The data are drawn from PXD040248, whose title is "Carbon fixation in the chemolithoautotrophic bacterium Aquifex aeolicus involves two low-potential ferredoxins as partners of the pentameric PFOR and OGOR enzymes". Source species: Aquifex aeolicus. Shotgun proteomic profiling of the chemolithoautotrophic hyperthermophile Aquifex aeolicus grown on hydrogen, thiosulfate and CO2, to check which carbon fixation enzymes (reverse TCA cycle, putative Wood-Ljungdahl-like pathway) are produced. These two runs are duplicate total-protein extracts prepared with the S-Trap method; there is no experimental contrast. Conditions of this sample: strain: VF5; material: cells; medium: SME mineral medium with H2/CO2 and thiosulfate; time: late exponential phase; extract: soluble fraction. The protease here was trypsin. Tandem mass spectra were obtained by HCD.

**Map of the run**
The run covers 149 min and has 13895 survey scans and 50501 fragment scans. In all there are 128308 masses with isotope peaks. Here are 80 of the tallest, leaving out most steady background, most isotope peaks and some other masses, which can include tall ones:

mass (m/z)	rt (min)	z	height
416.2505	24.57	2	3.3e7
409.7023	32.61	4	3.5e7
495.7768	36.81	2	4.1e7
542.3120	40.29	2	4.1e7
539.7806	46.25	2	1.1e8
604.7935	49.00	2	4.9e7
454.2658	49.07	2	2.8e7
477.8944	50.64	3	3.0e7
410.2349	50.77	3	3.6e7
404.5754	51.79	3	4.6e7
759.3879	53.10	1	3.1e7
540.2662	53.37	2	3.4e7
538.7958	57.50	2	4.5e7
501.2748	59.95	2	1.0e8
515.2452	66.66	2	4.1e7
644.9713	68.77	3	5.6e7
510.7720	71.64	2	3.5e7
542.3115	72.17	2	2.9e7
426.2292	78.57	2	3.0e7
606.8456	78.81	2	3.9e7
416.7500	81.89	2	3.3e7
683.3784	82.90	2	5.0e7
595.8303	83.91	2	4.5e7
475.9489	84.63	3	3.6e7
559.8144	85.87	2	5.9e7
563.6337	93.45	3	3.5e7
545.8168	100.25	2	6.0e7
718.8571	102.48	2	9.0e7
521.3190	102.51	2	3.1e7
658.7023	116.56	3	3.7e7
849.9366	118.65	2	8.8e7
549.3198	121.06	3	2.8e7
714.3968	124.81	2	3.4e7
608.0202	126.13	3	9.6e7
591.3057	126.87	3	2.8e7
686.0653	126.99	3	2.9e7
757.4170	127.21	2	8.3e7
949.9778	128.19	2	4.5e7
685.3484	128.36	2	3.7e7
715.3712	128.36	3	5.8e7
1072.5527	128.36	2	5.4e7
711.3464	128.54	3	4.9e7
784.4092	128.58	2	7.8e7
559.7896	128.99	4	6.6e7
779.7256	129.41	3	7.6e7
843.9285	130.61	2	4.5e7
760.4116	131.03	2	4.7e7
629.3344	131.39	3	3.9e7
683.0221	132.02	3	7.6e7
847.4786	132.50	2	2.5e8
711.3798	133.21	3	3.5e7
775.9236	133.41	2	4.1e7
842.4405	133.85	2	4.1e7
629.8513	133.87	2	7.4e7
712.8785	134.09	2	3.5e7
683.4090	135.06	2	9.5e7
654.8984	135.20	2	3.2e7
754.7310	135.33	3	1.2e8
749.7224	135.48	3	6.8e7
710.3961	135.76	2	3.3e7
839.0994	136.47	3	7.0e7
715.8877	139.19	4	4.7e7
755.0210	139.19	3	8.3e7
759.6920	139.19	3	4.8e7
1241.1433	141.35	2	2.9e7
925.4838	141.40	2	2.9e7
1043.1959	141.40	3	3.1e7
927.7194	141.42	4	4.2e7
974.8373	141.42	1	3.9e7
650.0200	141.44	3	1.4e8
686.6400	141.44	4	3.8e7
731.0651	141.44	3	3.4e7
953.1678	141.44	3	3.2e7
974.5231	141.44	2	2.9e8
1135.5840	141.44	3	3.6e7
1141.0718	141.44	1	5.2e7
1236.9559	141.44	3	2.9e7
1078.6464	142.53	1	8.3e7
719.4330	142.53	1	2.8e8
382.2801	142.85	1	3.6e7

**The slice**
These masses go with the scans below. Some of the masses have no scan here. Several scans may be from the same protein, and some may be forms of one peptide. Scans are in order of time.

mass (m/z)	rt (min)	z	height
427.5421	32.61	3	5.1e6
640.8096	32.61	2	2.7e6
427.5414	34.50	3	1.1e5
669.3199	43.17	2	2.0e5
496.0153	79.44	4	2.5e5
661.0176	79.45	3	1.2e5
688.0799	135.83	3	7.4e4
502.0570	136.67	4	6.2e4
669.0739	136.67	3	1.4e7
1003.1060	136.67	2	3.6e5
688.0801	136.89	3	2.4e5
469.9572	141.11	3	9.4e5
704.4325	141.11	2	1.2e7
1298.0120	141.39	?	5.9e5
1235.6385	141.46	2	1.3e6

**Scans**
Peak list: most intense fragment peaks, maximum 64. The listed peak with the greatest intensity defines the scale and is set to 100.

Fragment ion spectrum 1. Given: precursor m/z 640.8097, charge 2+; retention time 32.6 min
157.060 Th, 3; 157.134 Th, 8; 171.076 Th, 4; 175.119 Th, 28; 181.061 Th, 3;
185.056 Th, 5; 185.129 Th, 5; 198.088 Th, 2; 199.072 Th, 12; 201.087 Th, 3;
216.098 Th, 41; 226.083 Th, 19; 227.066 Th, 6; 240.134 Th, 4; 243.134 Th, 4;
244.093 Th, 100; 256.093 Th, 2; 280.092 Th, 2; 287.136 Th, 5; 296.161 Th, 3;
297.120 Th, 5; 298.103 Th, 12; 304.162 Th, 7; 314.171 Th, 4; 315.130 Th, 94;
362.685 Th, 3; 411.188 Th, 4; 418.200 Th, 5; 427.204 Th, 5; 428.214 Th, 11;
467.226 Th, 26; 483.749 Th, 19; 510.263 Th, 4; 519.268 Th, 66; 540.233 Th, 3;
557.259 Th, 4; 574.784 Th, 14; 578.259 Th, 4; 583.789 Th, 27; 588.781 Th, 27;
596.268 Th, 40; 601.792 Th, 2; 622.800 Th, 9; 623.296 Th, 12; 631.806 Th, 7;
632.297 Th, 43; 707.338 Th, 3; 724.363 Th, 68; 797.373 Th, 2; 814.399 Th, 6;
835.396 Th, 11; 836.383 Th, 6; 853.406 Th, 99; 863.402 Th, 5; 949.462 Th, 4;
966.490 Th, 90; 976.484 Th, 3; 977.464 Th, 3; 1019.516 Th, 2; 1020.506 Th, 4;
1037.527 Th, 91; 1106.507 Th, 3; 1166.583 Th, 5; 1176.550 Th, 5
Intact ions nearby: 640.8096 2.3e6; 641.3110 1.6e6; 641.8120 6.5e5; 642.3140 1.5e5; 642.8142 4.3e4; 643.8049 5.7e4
Ions assigned: 175.119 y1 +R | 304.162 y2 +E | 467.226 y3 +Y | 596.268 y4 +E | 724.363 y5 +K | 362.685 y5^2 | 853.406 y6 +E | 427.204 y6^2 | 966.490 y7 +L | 483.749 y7^2 | 1037.527 y8 +A | 519.268 y8^2 | 583.789 y9^2 +E | 244.093 b2 +NE | 315.130 b3 +A | 428.214 b4 +L | 557.259 b5 +E | 814.399 b7 +KE | 977.464 b8 +Y | 1106.507 b9 +E | 578.259 y4-18 | 707.338 y5-17 | 835.396 y6-18 | 836.383 y6-17 | 418.200 y6-18^2 | 949.462 y7-17 | 1019.516 y8-18 | 1020.506 y8-17 | 510.263 y8-18^2 | 574.784 y9-18^2 | 226.083 b2-18 | 227.066 b2-17 | 297.120 b3-18 | 298.103 b3-17 | 411.188 b4-17 | 540.233 b5-17 | 797.373 b7-17 | 216.098 a2 | 287.136 a3 | 631.806 parent-18^2 | 632.297 parent-17^2 | 157.134 internal AL-28 | 185.129 internal AL | 201.087 internal EA | 243.134 internal LE | 296.161 internal EAL-18 | 314.171 internal EAL
Sequences that fit:
1. NEALEKEYER: secure, 99%
Protein: Metallophosphoesterase TT1561-like domain-containing protein (aq_1956, O67769)

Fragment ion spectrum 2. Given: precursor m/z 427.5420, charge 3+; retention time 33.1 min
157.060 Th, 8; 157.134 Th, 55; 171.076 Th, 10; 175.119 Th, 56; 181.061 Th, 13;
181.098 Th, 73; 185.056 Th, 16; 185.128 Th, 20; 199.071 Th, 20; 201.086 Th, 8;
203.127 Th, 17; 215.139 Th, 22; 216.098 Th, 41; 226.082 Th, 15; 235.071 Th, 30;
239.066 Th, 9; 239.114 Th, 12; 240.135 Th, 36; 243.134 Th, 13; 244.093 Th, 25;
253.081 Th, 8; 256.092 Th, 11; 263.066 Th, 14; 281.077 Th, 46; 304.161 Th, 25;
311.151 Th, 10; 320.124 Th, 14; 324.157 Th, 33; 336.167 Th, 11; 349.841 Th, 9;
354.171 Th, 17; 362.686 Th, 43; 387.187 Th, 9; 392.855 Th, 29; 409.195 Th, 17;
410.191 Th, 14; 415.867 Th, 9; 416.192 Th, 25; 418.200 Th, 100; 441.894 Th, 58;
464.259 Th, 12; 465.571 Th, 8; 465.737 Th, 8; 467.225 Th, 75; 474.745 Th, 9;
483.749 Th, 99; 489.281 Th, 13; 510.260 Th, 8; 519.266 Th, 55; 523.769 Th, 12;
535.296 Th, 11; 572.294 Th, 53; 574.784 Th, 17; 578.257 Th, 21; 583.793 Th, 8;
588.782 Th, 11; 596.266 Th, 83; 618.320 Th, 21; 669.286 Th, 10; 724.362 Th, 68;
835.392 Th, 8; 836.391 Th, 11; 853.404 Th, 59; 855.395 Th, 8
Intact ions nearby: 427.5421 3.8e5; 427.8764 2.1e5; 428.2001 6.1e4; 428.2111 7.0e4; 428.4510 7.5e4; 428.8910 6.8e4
Same neutral mass as scan 1, in a different charge state and at about the same time. Recurring here: scan 1's y3, y4, y5, y5^2, y6, y7^2, y8^2 and y9^2.
Ions assigned: 175.119 y1 +R | 304.161 y2 +E | 467.225 y3 +Y | 596.266 y4 +E | 724.362 y5 +K | 362.686 y5^2 | 853.404 y6 +E | 483.749 y7^2 +L | 519.266 y8^2 +A | 583.793 y9^2 +E | 244.093 b2 +NE | 578.257 y4-18 | 354.171 y5-17^2 | 835.392 y6-18 | 418.200 y6-18^2 | 474.745 y7-18^2 | 510.260 y8-18^2 | 574.784 y9-18^2 | 226.082 b2-18 | 216.098 a2 | 157.134 internal AL-28 | 185.128 internal AL | 201.086 internal EA | 215.139 internal LE-28 | 243.134 internal LE | 387.187 internal EKE
Sequences that fit:
1. NEALEKEYER: secure, 99%
Protein: Metallophosphoesterase TT1561-like domain-containing protein (aq_1956, O67769)

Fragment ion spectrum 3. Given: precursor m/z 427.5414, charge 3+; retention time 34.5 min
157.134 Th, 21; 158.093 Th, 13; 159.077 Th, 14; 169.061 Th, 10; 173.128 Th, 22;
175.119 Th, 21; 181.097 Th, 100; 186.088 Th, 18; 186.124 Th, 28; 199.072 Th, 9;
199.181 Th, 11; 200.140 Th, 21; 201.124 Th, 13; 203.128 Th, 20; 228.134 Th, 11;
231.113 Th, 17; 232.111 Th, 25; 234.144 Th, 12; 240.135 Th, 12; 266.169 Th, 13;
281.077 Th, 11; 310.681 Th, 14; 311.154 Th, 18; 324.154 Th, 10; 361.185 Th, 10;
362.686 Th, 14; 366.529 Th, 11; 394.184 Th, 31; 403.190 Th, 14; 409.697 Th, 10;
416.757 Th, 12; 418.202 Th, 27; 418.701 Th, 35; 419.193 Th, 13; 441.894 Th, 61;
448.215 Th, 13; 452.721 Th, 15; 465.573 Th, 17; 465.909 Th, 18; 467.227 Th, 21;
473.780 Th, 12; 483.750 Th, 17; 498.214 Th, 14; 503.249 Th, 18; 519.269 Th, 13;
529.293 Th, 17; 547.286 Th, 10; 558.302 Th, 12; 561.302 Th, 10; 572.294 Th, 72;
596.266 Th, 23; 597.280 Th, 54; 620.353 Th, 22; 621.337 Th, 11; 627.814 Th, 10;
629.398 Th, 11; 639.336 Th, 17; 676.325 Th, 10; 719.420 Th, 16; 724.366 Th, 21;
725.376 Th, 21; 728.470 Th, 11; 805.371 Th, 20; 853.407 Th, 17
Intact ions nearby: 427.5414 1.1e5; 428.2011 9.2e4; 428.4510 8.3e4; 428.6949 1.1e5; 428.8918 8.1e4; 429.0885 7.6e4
The same precursor as scan 2. The peaks in common include that scan's y1, y3, y4, y5, y5^2, y6, y7^2 and y8^2.
Ions assigned: 175.119 y1 +R | 467.227 y3 +YE | 596.266 y4 +E | 724.366 y5 +K | 362.686 y5^2 | 853.407 y6 +E | 483.750 y7^2 +L | 519.269 y8^2 +A | 158.093 y1-17 | 418.202 y6-18^2
Sequences that fit:
1. NEALEKEYER: secure, 99%
Protein: Metallophosphoesterase TT1561-like domain-containing protein (aq_1956, O67769)

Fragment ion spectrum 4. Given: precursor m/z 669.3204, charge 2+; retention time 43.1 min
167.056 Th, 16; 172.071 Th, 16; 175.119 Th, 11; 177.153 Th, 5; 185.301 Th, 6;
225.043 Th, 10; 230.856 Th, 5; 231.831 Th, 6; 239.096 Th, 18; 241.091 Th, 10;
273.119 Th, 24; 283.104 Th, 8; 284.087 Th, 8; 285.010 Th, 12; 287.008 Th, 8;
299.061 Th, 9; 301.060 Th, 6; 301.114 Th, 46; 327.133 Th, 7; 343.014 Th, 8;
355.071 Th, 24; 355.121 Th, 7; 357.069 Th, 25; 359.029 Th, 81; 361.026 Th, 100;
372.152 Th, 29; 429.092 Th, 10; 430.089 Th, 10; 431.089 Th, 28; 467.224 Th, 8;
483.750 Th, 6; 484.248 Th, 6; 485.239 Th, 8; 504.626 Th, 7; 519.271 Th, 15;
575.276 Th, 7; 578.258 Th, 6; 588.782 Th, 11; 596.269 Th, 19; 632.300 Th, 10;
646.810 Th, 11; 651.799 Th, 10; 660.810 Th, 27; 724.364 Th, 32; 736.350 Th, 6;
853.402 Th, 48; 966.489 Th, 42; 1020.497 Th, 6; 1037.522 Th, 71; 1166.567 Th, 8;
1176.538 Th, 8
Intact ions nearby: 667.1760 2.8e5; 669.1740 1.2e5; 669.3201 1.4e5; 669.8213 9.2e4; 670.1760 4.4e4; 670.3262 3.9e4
Relative to scan 1, this peptide measures about 57.02 Da heavier. Shared peaks include scan 1's y3, y4, y5, y6, y7, y7^2, y8 and y8^2. Shifted by that mass: that scan's b2 to 301.114, b3 to 372.152, b4 to 485.239.
Ions assigned: 175.119 y1 +R | 467.224 y3 +YE | 596.269 y4 +E | 724.364 y5 +K | 853.402 y6 +E | 966.489 y7 +L | 483.750 y7^2 | 1037.522 y8 +A | 519.271 y8^2 | 1166.567 y9 +E | 172.071 b1 +[+57.0215]-N | 301.114 b2 +E | 372.152 b3 +A | 485.239 b4 +L | 578.258 y4-18 | 1020.497 y8-17 | 575.276 y9-17^2 | 283.104 b2-18 | 284.087 b2-17 | 355.121 b3-17 | 273.119 a2 | 660.810 parent-17^2 | 484.248 y7^2+i
Sequences that fit:
1. [+57.0215]-NEALEKEYER: favoured, 70%
2. NE[+57.0215]ALEKEYER: outside chance, 5%
3. something unlisted: outside chance, 25%
Protein: Metallophosphoesterase TT1561-like domain-containing protein (aq_1956, O67769), if the peptide is right

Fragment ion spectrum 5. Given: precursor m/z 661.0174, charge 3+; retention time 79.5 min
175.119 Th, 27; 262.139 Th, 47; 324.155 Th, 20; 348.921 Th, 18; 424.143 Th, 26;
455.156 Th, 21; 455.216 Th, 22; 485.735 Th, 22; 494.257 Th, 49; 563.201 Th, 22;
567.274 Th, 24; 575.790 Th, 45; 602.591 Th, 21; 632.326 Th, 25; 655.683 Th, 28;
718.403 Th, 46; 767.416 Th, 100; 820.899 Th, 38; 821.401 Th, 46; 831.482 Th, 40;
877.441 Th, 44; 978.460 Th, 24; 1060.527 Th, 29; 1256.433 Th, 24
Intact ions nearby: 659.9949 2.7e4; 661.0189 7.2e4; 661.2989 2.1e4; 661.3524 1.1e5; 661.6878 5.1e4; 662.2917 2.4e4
Ions assigned: 262.139 y2 +DK | 718.403 y6 | 831.482 y7 +I | 820.899 y13^2 | 877.441 y14^2 +I | 494.257 b8^2 | 575.790 b9^2 +Y | 632.326 b10^2 +I | 485.735 b8-17^2 | 567.274 b9-17^2 | 821.401 y13^2+i
Sequences that fit:
1. KVIHENEHYIIETLDK: probable, 90%
Protein: Metallophosphoesterase TT1561-like domain-containing protein (aq_1956, O67769)

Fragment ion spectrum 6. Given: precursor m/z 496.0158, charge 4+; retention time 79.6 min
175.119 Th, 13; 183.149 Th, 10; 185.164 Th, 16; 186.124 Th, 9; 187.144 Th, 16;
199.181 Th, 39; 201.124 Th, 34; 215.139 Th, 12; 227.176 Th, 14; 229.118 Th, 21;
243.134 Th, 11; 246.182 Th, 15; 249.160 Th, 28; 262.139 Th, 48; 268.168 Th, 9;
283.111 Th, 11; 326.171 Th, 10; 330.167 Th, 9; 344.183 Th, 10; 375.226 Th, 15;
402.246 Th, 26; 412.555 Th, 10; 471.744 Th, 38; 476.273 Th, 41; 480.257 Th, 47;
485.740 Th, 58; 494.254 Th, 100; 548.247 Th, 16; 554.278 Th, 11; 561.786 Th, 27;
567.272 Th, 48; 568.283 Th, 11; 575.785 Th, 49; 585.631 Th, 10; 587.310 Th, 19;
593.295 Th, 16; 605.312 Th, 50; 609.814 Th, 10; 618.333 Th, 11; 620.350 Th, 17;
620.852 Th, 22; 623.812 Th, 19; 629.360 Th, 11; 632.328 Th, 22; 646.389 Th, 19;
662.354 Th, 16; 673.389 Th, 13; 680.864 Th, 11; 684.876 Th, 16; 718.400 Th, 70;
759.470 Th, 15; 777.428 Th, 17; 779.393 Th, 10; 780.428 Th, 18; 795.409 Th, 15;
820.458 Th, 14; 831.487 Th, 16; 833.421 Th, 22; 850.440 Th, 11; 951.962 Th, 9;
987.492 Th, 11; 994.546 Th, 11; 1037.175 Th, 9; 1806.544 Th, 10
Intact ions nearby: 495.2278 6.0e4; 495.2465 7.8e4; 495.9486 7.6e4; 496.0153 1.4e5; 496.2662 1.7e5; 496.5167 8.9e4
Same neutral mass as scan 5, at another charge and at about the same time. Shared peaks include scan 5's b8^2, b9^2, b10^2, y2, y6 and y7.
Ions assigned: 262.139 y2 +DK | 375.226 y3 +L | 476.273 y4 +T | 605.312 y5 +E | 718.400 y6 +I | 831.487 y7 +I | 994.546 y8 +Y | 850.440 b7 | 987.492 b8 +H | 494.254 b8^2 | 575.785 b9^2 +Y | 632.328 b10^2 +I | 587.310 y5-18 | 833.421 b7-17 | 485.740 b8-17^2 | 567.272 b9-17^2 | 623.812 b10-17^2 | 795.409 b13-17^2 | 187.144 internal TL-28 | 199.181 internal II-28 | 201.124 internal LD-28 | 215.139 internal TL | 227.176 internal II | 229.118 internal LD | 243.134 internal IE | 326.171 internal IET-18 | 330.167 internal TLD | 344.183 internal IET
Sequences that fit:
1. KVIHENEHYIIETLDK: secure, 99%
Protein: Metallophosphoesterase TT1561-like domain-containing protein (aq_1956, O67769)

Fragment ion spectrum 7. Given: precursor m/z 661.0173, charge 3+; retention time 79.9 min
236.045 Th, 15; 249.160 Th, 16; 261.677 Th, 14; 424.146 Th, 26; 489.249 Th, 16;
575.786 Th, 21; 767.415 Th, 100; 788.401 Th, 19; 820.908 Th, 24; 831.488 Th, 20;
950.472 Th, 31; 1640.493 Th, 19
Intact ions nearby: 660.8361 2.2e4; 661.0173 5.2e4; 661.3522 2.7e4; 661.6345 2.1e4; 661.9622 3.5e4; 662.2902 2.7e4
The same precursor as scan 5 and at about the same time. Recurring here: that scan's b9^2, y7 and y13^2.
Ions assigned: 831.488 y7 | 820.908 y13^2 | 575.786 b9^2
Sequences that fit:
1. KVIHENEHYIIETLDK: uncertain, 60%
2. something unlisted: uncertain, 40%
Protein: Metallophosphoesterase TT1561-like domain-containing protein (aq_1956, O67769), if the peptide is right

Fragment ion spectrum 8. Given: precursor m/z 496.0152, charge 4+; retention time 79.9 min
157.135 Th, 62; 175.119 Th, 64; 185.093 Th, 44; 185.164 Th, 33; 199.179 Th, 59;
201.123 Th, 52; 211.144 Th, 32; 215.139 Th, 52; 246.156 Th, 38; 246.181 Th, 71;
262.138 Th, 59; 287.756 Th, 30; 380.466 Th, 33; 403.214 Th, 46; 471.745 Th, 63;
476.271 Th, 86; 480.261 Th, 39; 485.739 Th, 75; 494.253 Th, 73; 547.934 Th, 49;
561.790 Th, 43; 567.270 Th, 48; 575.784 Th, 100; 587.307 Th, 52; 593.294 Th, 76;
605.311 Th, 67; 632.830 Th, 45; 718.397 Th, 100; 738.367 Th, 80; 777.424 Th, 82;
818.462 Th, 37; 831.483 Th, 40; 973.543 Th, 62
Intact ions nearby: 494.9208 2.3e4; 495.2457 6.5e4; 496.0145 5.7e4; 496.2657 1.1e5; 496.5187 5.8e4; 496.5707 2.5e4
The same neutral mass as scan 5, at another charge and at about the same time. Recurring here: that scan's b8^2, b9^2, y2, y6 and y7.
Ions assigned: 262.138 y2 +DK | 476.271 y4 +TL | 605.311 y5 +E | 718.397 y6 +I | 831.483 y7 +I | 494.253 b8^2 | 575.784 b9^2 +Y | 587.307 y5-18 | 211.144 b2-17 | 485.739 b8-17^2 | 567.270 b9-17^2
Sequences that fit:
1. KVIHENEHYIIETLDK: probable, 90%
Protein: Metallophosphoesterase TT1561-like domain-containing protein (aq_1956, O67769)

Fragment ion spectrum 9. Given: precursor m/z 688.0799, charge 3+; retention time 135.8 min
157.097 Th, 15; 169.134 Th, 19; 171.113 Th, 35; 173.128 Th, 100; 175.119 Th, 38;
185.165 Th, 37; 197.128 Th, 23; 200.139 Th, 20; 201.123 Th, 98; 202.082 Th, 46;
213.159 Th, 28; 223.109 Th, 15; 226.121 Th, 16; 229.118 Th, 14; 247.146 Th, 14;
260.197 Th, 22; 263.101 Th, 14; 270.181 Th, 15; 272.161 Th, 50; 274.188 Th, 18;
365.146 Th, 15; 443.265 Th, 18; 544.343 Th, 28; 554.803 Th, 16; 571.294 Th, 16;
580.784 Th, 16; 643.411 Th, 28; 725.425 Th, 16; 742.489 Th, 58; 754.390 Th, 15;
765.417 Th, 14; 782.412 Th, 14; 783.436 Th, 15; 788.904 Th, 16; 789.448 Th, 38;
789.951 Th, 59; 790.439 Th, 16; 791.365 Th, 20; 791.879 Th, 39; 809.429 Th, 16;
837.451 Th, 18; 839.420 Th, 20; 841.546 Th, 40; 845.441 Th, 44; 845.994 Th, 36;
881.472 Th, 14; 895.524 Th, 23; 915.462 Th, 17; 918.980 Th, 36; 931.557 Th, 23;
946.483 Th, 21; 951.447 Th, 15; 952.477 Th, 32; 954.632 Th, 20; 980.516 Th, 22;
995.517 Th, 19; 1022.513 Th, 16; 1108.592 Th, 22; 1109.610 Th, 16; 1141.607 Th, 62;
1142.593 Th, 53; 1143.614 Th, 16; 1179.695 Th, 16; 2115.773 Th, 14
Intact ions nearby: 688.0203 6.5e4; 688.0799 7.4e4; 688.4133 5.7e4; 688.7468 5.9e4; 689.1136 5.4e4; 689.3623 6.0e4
Ions assigned: 260.197 y2 +LK | 544.343 y5 +GNI | 643.411 y6 +V | 742.489 y7 +V | 841.546 y8 +V | 954.632 y9 +L | 157.097 b2 +GV | 270.181 b3 +I | 783.436 b7 | 995.517 b9 +PD | 1108.592 b10 +I | 554.803 b10^2 | 765.417 b7-18
Sequences that fit:
1. GVIAE[+57.0215]KQPDILVVVGNILK: uncertain, 50%
2. GVIAEK[+57.0215]QPDILVVVGNILK: outside chance, 20%
3. something unlisted: outside chance, 30%
Protein: Metallophosphoesterase TT1561-like domain-containing protein (aq_1956, O67769), if the peptide is right

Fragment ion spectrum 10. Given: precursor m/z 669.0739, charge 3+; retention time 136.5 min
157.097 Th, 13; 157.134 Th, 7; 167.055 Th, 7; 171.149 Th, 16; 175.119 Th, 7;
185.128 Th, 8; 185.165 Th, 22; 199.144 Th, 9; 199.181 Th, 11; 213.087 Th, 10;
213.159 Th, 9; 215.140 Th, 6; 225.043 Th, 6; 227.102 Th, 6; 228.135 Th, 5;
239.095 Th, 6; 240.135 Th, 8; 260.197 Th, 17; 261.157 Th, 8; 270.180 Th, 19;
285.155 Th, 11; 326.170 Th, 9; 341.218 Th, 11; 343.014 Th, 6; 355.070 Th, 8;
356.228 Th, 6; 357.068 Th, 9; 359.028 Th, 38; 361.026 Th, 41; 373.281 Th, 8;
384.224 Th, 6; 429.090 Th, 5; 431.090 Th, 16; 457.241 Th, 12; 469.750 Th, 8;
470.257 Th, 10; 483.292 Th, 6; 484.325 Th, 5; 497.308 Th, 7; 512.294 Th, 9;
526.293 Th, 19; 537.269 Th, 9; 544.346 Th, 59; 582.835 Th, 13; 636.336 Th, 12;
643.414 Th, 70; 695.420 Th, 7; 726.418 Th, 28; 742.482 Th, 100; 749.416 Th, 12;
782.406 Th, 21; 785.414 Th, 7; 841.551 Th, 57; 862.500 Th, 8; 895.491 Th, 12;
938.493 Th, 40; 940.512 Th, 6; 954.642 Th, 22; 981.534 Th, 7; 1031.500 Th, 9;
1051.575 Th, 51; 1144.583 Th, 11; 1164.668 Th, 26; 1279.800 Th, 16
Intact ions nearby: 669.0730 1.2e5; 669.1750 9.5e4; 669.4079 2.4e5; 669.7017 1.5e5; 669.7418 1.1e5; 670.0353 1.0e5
Ions assigned: 260.197 y2 +LK | 373.281 y3 +I | 544.346 y5 +GN | 643.414 y6 +V | 742.482 y7 +V | 841.551 y8 +V | 954.642 y9 +L | 1279.800 y12 +PDI | 157.097 b2 +GV | 270.180 b3 +I | 341.218 b4 +A | 470.257 b5 +E | 726.418 b7 +KQ | 938.493 b9 +PD | 469.750 b9^2 | 1051.575 b10 +I | 526.293 b10^2 | 1164.668 b11 +L | 582.835 b11^2 | 695.420 y13-18^2 | 157.134 internal IA-28 | 171.149 internal VV-28 | 185.128 internal IA | 185.165 internal VI-28 | 199.144 internal VV | 213.087 internal PD | 213.159 internal VI | 228.135 internal NI | 285.155 internal GNI | 326.170 internal PDI | 384.224 internal VGNI | 457.241 internal AEKQ
Sequences that fit:
1. GVIAEKQPDILVVVGNILK: secure, 99%
Protein: Metallophosphoesterase TT1561-like domain-containing protein (aq_1956, O67769)
Probable co-eluting peptide: YKVDIEPEGILLVFENK (3+), giving 261.157 y2 | 537.269 y4 | 636.336 y5 | 749.416 y6 | 862.500 y7 | 1031.500 b9 | 1144.583 b10

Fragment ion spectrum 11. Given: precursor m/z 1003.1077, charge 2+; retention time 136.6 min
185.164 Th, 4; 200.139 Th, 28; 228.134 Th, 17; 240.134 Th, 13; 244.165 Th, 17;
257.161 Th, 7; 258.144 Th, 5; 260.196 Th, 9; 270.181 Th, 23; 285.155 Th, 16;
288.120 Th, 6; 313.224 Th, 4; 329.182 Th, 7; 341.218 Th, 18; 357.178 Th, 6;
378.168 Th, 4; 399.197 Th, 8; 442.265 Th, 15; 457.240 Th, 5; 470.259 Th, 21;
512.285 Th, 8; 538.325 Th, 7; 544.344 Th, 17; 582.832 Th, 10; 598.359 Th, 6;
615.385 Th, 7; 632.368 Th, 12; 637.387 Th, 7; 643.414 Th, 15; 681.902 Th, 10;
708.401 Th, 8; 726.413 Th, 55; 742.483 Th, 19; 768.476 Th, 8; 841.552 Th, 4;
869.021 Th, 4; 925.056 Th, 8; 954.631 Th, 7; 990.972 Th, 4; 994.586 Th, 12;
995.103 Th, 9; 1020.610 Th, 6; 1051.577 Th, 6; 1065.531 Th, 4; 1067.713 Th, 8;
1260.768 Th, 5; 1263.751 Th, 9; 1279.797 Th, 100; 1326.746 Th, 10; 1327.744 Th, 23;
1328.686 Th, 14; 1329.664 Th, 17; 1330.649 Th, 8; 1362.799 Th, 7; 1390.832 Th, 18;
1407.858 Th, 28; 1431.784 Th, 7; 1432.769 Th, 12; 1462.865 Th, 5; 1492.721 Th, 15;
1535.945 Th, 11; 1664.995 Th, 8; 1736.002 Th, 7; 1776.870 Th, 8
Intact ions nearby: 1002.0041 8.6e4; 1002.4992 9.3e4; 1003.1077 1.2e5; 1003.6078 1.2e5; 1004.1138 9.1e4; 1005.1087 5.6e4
Same neutral mass as scan 10, at another charge and at about the same time. The peaks in common include that scan's b11^2, y2, y5, y6, y7, y8, y9 and y12.
Ions assigned: 260.196 y2 +LK | 544.344 y5 +GNI | 643.414 y6 +V | 742.483 y7 +V | 841.552 y8 +V | 954.631 y9 +L | 1067.713 y10 +I | 1279.797 y12 +PD | 1407.858 y13 +Q | 1535.945 y14 +K | 768.476 y14^2 | 1664.995 y15 +E | 925.056 y17^2 +IA | 270.181 b3 +GVI | 341.218 b4 +A | 470.259 b5 +E | 598.359 b6 +K | 726.413 b7 +Q | 1051.577 b10 +PDI | 582.832 b11^2 +L | 632.368 b12^2 +V | 1362.799 b13 +V | 681.902 b13^2 | 1390.832 y13-17 | 708.401 b7-18 | 313.224 a4 | 442.265 a5 | 994.586 parent-17^2 | 200.139 internal NI-28 | 228.134 internal NI | 240.134 internal EK-18 | 257.161 internal KQ | 258.144 internal EK | 285.155 internal GNI | 329.182 internal AEK | 457.240 internal AEKQ | 538.325 internal PDILV | 637.387 internal PDILVV
Sequences that fit:
1. GVIAEKQPDILVVVGNILK: secure, 99%
Protein: Metallophosphoesterase TT1561-like domain-containing protein (aq_1956, O67769)

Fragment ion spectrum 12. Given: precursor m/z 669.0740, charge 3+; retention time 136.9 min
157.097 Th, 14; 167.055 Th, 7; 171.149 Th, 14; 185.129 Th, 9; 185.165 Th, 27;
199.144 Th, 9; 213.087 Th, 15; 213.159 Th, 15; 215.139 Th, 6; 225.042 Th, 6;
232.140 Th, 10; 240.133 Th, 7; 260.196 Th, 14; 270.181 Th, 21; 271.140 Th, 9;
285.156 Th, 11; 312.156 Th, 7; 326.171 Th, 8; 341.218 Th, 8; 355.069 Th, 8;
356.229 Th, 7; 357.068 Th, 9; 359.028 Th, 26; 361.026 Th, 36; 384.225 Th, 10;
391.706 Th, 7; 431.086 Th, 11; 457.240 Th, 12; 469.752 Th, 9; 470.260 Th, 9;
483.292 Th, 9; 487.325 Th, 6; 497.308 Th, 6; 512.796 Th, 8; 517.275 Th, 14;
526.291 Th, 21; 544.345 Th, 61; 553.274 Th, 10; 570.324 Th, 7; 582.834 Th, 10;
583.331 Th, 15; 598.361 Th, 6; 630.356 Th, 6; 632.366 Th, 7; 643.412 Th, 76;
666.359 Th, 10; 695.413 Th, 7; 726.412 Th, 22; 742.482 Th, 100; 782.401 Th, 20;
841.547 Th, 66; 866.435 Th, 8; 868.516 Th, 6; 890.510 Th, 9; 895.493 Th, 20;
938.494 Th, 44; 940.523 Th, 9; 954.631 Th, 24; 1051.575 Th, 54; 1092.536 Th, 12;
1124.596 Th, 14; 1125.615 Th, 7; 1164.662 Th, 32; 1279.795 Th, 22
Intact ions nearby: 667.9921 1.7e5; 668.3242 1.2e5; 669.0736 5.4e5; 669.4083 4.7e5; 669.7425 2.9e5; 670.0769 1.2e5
The same precursor as scan 10 and at about the same time. The peaks in common include that scan's b11^2, y2, y5, y6, y7, y8, y9 and y12.
Ions assigned: 260.196 y2 +LK | 487.325 y4 +NI | 544.345 y5 +G | 643.412 y6 +V | 742.482 y7 +V | 841.547 y8 +V | 954.631 y9 +L | 1279.795 y12 +PDI | 868.516 y16^2 | 157.097 b2 +GV | 270.181 b3 +I | 341.218 b4 +A | 470.260 b5 +E | 598.361 b6 +K | 726.412 b7 +Q | 938.494 b9 +PD | 469.752 b9^2 | 1051.575 b10 +I | 526.291 b10^2 | 1164.662 b11 +L | 582.834 b11^2 | 632.366 b12^2 +V | 171.149 internal VV-28 | 185.129 internal IA | 185.165 internal VI-28 | 199.144 internal VV | 213.087 internal PD | 213.159 internal VI | 271.140 internal VGN | 285.156 internal GNI | 326.171 internal PDI | 384.225 internal VGNI | 457.240 internal AEKQ
Sequences that fit:
1. GVIAEKQPDILVVVGNILK: secure, 99%
Protein: Metallophosphoesterase TT1561-like domain-containing protein (aq_1956, O67769)

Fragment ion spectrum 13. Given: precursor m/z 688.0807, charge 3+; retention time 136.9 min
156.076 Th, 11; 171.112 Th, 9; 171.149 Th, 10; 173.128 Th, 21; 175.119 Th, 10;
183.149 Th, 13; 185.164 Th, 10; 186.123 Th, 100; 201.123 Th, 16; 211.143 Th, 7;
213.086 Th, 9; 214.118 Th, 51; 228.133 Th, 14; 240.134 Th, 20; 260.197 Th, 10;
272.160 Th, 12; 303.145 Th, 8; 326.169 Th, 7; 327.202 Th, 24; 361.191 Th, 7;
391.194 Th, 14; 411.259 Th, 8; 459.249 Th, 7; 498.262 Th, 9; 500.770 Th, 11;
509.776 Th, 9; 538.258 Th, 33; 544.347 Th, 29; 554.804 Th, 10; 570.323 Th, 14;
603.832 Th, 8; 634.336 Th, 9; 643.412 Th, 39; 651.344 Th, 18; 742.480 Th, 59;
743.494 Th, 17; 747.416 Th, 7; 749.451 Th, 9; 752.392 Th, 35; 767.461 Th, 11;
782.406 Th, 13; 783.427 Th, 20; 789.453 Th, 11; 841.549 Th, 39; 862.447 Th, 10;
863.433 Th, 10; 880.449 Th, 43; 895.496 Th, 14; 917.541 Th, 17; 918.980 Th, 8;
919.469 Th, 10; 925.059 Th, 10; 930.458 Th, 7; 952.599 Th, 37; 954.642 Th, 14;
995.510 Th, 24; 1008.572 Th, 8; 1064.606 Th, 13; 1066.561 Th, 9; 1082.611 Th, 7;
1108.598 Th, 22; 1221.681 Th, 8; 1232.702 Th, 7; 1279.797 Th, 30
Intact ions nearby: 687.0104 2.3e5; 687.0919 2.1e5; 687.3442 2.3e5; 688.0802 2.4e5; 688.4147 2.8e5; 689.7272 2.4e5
Relative to scan 11, the neutral mass is about 57.02 Da heavier. The peaks in common include scan 11's y2, y5, y6, y7, y8, y9, y12 and y17^2. Moved by the same mass: scan 11's b3 to 327.202, b10 to 1108.598.
Ions assigned: 260.197 y2 +LK | 544.347 y5 +GNI | 643.412 y6 +V | 742.480 y7 +V | 841.549 y8 +V | 954.642 y9 +L | 1279.797 y12 +PDI | 925.059 y17^2 | 214.118 b2 +[+57.0215]-GV | 327.202 b3 +I | 995.510 b9 | 498.262 b9^2 | 1108.598 b10 +I | 554.804 b10^2 | 1221.681 b11 +L | 186.123 a2 | 213.086 internal PD | 228.133 internal NI | 326.169 internal PDI
Sequences that fit:
1. [+57.0215]-GVIAEKQPDILVVVGNILK: favoured, 65%
2. something unlisted: outside chance, 35%
Protein: Metallophosphoesterase TT1561-like domain-containing protein (aq_1956, O67769), if the peptide is right

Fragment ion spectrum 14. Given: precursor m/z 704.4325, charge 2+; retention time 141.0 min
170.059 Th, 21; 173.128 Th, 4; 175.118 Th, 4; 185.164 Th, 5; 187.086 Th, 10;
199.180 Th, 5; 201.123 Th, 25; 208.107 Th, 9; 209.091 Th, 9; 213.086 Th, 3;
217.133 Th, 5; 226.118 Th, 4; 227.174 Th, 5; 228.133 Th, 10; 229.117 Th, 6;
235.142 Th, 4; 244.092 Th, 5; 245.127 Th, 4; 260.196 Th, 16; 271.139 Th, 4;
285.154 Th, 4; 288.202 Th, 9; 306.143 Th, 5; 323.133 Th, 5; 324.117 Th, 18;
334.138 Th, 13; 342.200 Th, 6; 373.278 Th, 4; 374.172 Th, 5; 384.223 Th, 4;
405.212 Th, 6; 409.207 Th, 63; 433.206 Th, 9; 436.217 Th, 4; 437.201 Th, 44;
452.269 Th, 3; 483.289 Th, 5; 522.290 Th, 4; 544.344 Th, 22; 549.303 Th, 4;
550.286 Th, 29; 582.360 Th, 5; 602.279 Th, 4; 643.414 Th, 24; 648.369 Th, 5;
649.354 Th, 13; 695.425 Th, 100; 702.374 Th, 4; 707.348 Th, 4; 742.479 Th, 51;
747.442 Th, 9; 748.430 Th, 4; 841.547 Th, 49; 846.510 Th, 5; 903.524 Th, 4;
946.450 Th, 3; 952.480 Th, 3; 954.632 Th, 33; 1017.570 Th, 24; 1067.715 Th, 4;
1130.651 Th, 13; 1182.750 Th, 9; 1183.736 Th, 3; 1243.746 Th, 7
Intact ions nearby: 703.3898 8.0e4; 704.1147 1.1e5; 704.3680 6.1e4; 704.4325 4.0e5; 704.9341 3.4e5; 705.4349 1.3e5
Against scan 10, the neutral mass is about 597.35 Da lighter. Recurring here: that scan's y2, y3, y5, y6, y7, y8 and y9.
Ions assigned: 260.196 y2 +LK | 373.278 y3 +I | 544.344 y5 +GN | 643.414 y6 +V | 742.479 y7 +V | 841.547 y8 +V | 954.632 y9 +L | 1067.715 y10 +I | 1182.750 y11 +D | 226.118 b2 +QP | 208.107 b2-18 | 209.091 b2-17 | 323.133 b3-18 | 324.117 b3-17 | 436.217 b4-18 | 437.201 b4-17 | 549.303 b5-18 | 550.286 b5-17 | 648.369 b6-18 | 649.354 b6-17 | 747.442 b7-18 | 846.510 b8-18 | 903.524 b9-18 | 1017.570 b10-18 | 1130.651 b11-18 | 1243.746 b12-18 | 695.425 parent-18^2 | 199.180 internal IL-28 | 201.123 internal DI-28 | 213.086 internal PD | 227.174 internal IL | 228.133 internal NI | 229.117 internal DI | 271.139 internal VGN | 285.154 internal GNI | 342.200 internal DIL | 384.223 internal VGNI
Sequences that fit:
1. QPDILVVVGNILK: secure, 99%
Protein: Metallophosphoesterase TT1561-like domain-containing protein (aq_1956, O67769)

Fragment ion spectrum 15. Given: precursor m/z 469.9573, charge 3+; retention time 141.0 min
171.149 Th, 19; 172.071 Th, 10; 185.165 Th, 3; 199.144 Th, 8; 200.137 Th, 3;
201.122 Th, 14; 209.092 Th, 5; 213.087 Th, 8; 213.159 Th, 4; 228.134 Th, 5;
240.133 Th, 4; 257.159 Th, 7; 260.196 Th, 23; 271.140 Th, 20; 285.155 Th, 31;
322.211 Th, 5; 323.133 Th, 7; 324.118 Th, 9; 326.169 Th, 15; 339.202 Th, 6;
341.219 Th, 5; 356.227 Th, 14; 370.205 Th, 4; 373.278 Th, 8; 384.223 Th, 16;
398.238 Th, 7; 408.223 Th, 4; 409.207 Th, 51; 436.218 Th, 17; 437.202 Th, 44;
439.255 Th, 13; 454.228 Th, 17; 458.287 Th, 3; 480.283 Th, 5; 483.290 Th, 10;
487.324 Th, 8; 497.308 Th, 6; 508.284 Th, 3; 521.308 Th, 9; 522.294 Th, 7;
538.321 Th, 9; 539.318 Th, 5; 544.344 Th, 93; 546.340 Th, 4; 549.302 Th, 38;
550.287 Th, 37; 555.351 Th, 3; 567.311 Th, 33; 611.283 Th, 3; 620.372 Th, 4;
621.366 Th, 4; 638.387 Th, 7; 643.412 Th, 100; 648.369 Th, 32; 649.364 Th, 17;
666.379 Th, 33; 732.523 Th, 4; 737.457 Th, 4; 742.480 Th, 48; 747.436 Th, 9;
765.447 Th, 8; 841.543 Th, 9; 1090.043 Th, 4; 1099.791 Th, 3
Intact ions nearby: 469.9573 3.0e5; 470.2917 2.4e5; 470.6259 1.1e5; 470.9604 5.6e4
Same neutral mass as scan 14, at another charge and at about the same time. Shared peaks include scan 14's y2, y3, y5, y6, y7 and y8.
Ions assigned: 260.196 y2 +LK | 373.278 y3 +I | 487.324 y4 +N | 544.344 y5 +G | 643.412 y6 +V | 322.211 y6^2 | 742.480 y7 +V | 841.543 y8 +V | 454.228 b4 | 567.311 b5 +L | 666.379 b6 +V | 765.447 b7 +V | 209.092 b2-17 | 323.133 b3-18 | 324.118 b3-17 | 436.218 b4-18 | 437.202 b4-17 | 549.302 b5-18 | 550.287 b5-17 | 648.369 b6-18 | 747.436 b7-18 | 539.318 a5 | 638.387 a6 | 737.457 a7 | 171.149 internal VV-28 | 172.071 internal GN | 185.165 internal LV-28 | 199.144 internal VV | 200.137 internal NI-28 | 213.087 internal PD | 213.159 internal LV | 228.134 internal NI | 271.140 internal VGN | 285.155 internal GNI | 326.169 internal PDI | 341.219 internal NIL | 370.205 internal VVGN | 384.223 internal VGNI | 398.238 internal GNIL | 439.255 internal PDIL | 538.321 internal PDILV
Sequences that fit:
1. QPDILVVVGNILK: secure, 99%
Protein: Metallophosphoesterase TT1561-like domain-containing protein (aq_1956, O67769)

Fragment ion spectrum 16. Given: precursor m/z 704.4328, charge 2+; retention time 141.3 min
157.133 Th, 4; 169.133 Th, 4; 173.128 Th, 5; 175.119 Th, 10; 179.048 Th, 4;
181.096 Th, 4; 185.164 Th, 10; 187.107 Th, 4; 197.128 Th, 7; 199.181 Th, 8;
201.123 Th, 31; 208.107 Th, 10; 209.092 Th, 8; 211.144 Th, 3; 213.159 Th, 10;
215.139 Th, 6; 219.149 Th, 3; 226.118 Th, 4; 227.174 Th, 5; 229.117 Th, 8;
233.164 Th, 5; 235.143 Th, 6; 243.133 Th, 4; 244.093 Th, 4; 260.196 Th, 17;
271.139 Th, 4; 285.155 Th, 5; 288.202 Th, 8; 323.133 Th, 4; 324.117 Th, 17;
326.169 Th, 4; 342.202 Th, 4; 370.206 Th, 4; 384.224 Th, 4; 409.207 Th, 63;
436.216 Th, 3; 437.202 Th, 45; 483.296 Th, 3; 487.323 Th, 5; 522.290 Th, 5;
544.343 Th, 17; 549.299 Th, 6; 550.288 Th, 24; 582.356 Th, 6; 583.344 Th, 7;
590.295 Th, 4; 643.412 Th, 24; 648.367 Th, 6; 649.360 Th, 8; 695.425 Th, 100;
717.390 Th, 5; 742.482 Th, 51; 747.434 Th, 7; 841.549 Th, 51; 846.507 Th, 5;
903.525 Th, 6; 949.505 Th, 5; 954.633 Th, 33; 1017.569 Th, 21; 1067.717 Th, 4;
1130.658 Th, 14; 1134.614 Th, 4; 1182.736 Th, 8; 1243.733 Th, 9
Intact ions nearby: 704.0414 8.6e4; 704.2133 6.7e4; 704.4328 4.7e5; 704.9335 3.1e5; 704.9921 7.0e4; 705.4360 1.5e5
Same precursor as scan 14 and at about the same time. Shared peaks include scan 14's y2, y5, y6, y7, y8, y9, y10 and y11.
Ions assigned: 260.196 y2 +LK | 487.323 y4 +NI | 544.343 y5 +G | 643.412 y6 +V | 742.482 y7 +V | 841.549 y8 +V | 954.633 y9 +L | 1067.717 y10 +I | 1182.736 y11 +D | 226.118 b2 +QP | 208.107 b2-18 | 209.092 b2-17 | 323.133 b3-18 | 324.117 b3-17 | 436.216 b4-18 | 437.202 b4-17 | 549.299 b5-18 | 550.288 b5-17 | 648.367 b6-18 | 649.360 b6-17 | 747.434 b7-18 | 846.507 b8-18 | 903.525 b9-18 | 1017.569 b10-18 | 1130.658 b11-18 | 1243.733 b12-18 | 695.425 parent-18^2 | 185.164 internal LV-28 | 199.181 internal IL-28 | 201.123 internal DI-28 | 213.159 internal LV | 227.174 internal IL | 229.117 internal DI | 271.139 internal VGN | 285.155 internal GNI | 326.169 internal PDI | 342.202 internal DIL | 370.206 internal VVGN | 384.224 internal VGNI
Sequences that fit:
1. QPDILVVVGNILK: secure, 99%
Protein: Metallophosphoesterase TT1561-like domain-containing protein (aq_1956, O67769)

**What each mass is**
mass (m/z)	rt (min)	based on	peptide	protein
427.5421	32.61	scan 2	NEALEKEYER	Metallophosphoesterase TT1561-like domain-containing protein (O67769)
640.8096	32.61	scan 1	NEALEKEYER	Metallophosphoesterase TT1561-like domain-containing protein (O67769)
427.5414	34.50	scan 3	NEALEKEYER	Metallophosphoesterase TT1561-like domain-containing protein (O67769)
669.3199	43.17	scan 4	[+57.0215]-NEALEKEYER (uncertain)	Metallophosphoesterase TT1561-like domain-containing protein (O67769), if the peptide is right
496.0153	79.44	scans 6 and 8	KVIHENEHYIIETLDK	Metallophosphoesterase TT1561-like domain-containing protein (O67769)
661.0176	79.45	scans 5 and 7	KVIHENEHYIIETLDK	Metallophosphoesterase TT1561-like domain-containing protein (O67769)
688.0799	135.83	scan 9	GVIAE[+57.0215]KQPDILVVVGNILK (uncertain)	Metallophosphoesterase TT1561-like domain-containing protein (O67769), if the peptide is right
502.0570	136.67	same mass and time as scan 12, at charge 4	GVIAEKQPDILVVVGNILK	Metallophosphoesterase TT1561-like domain-containing protein (O67769)
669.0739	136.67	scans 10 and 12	GVIAEKQPDILVVVGNILK	Metallophosphoesterase TT1561-like domain-containing protein (O67769)
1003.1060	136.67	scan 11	GVIAEKQPDILVVVGNILK	Metallophosphoesterase TT1561-like domain-containing protein (O67769)
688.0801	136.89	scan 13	[+57.0215]-GVIAEKQPDILVVVGNILK (uncertain)	Metallophosphoesterase TT1561-like domain-containing protein (O67769), if the peptide is right
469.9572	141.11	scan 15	QPDILVVVGNILK	Metallophosphoesterase TT1561-like domain-containing protein (O67769)
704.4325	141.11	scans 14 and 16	QPDILVVVGNILK	Metallophosphoesterase TT1561-like domain-containing protein (O67769)
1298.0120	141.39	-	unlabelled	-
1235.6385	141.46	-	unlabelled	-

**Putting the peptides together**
- Scans 1, 2, 3, 5, 6, 8, 10, 11, 12, 14, 15 and 16: 4 peptides of Metallophosphoesterase TT1561-like domain-containing protein (aq_1956, O67769). These scans cover residues 26-54 and 65-80 of its 260 residues. Scans 4, 7, 9 and 13 may belong here too.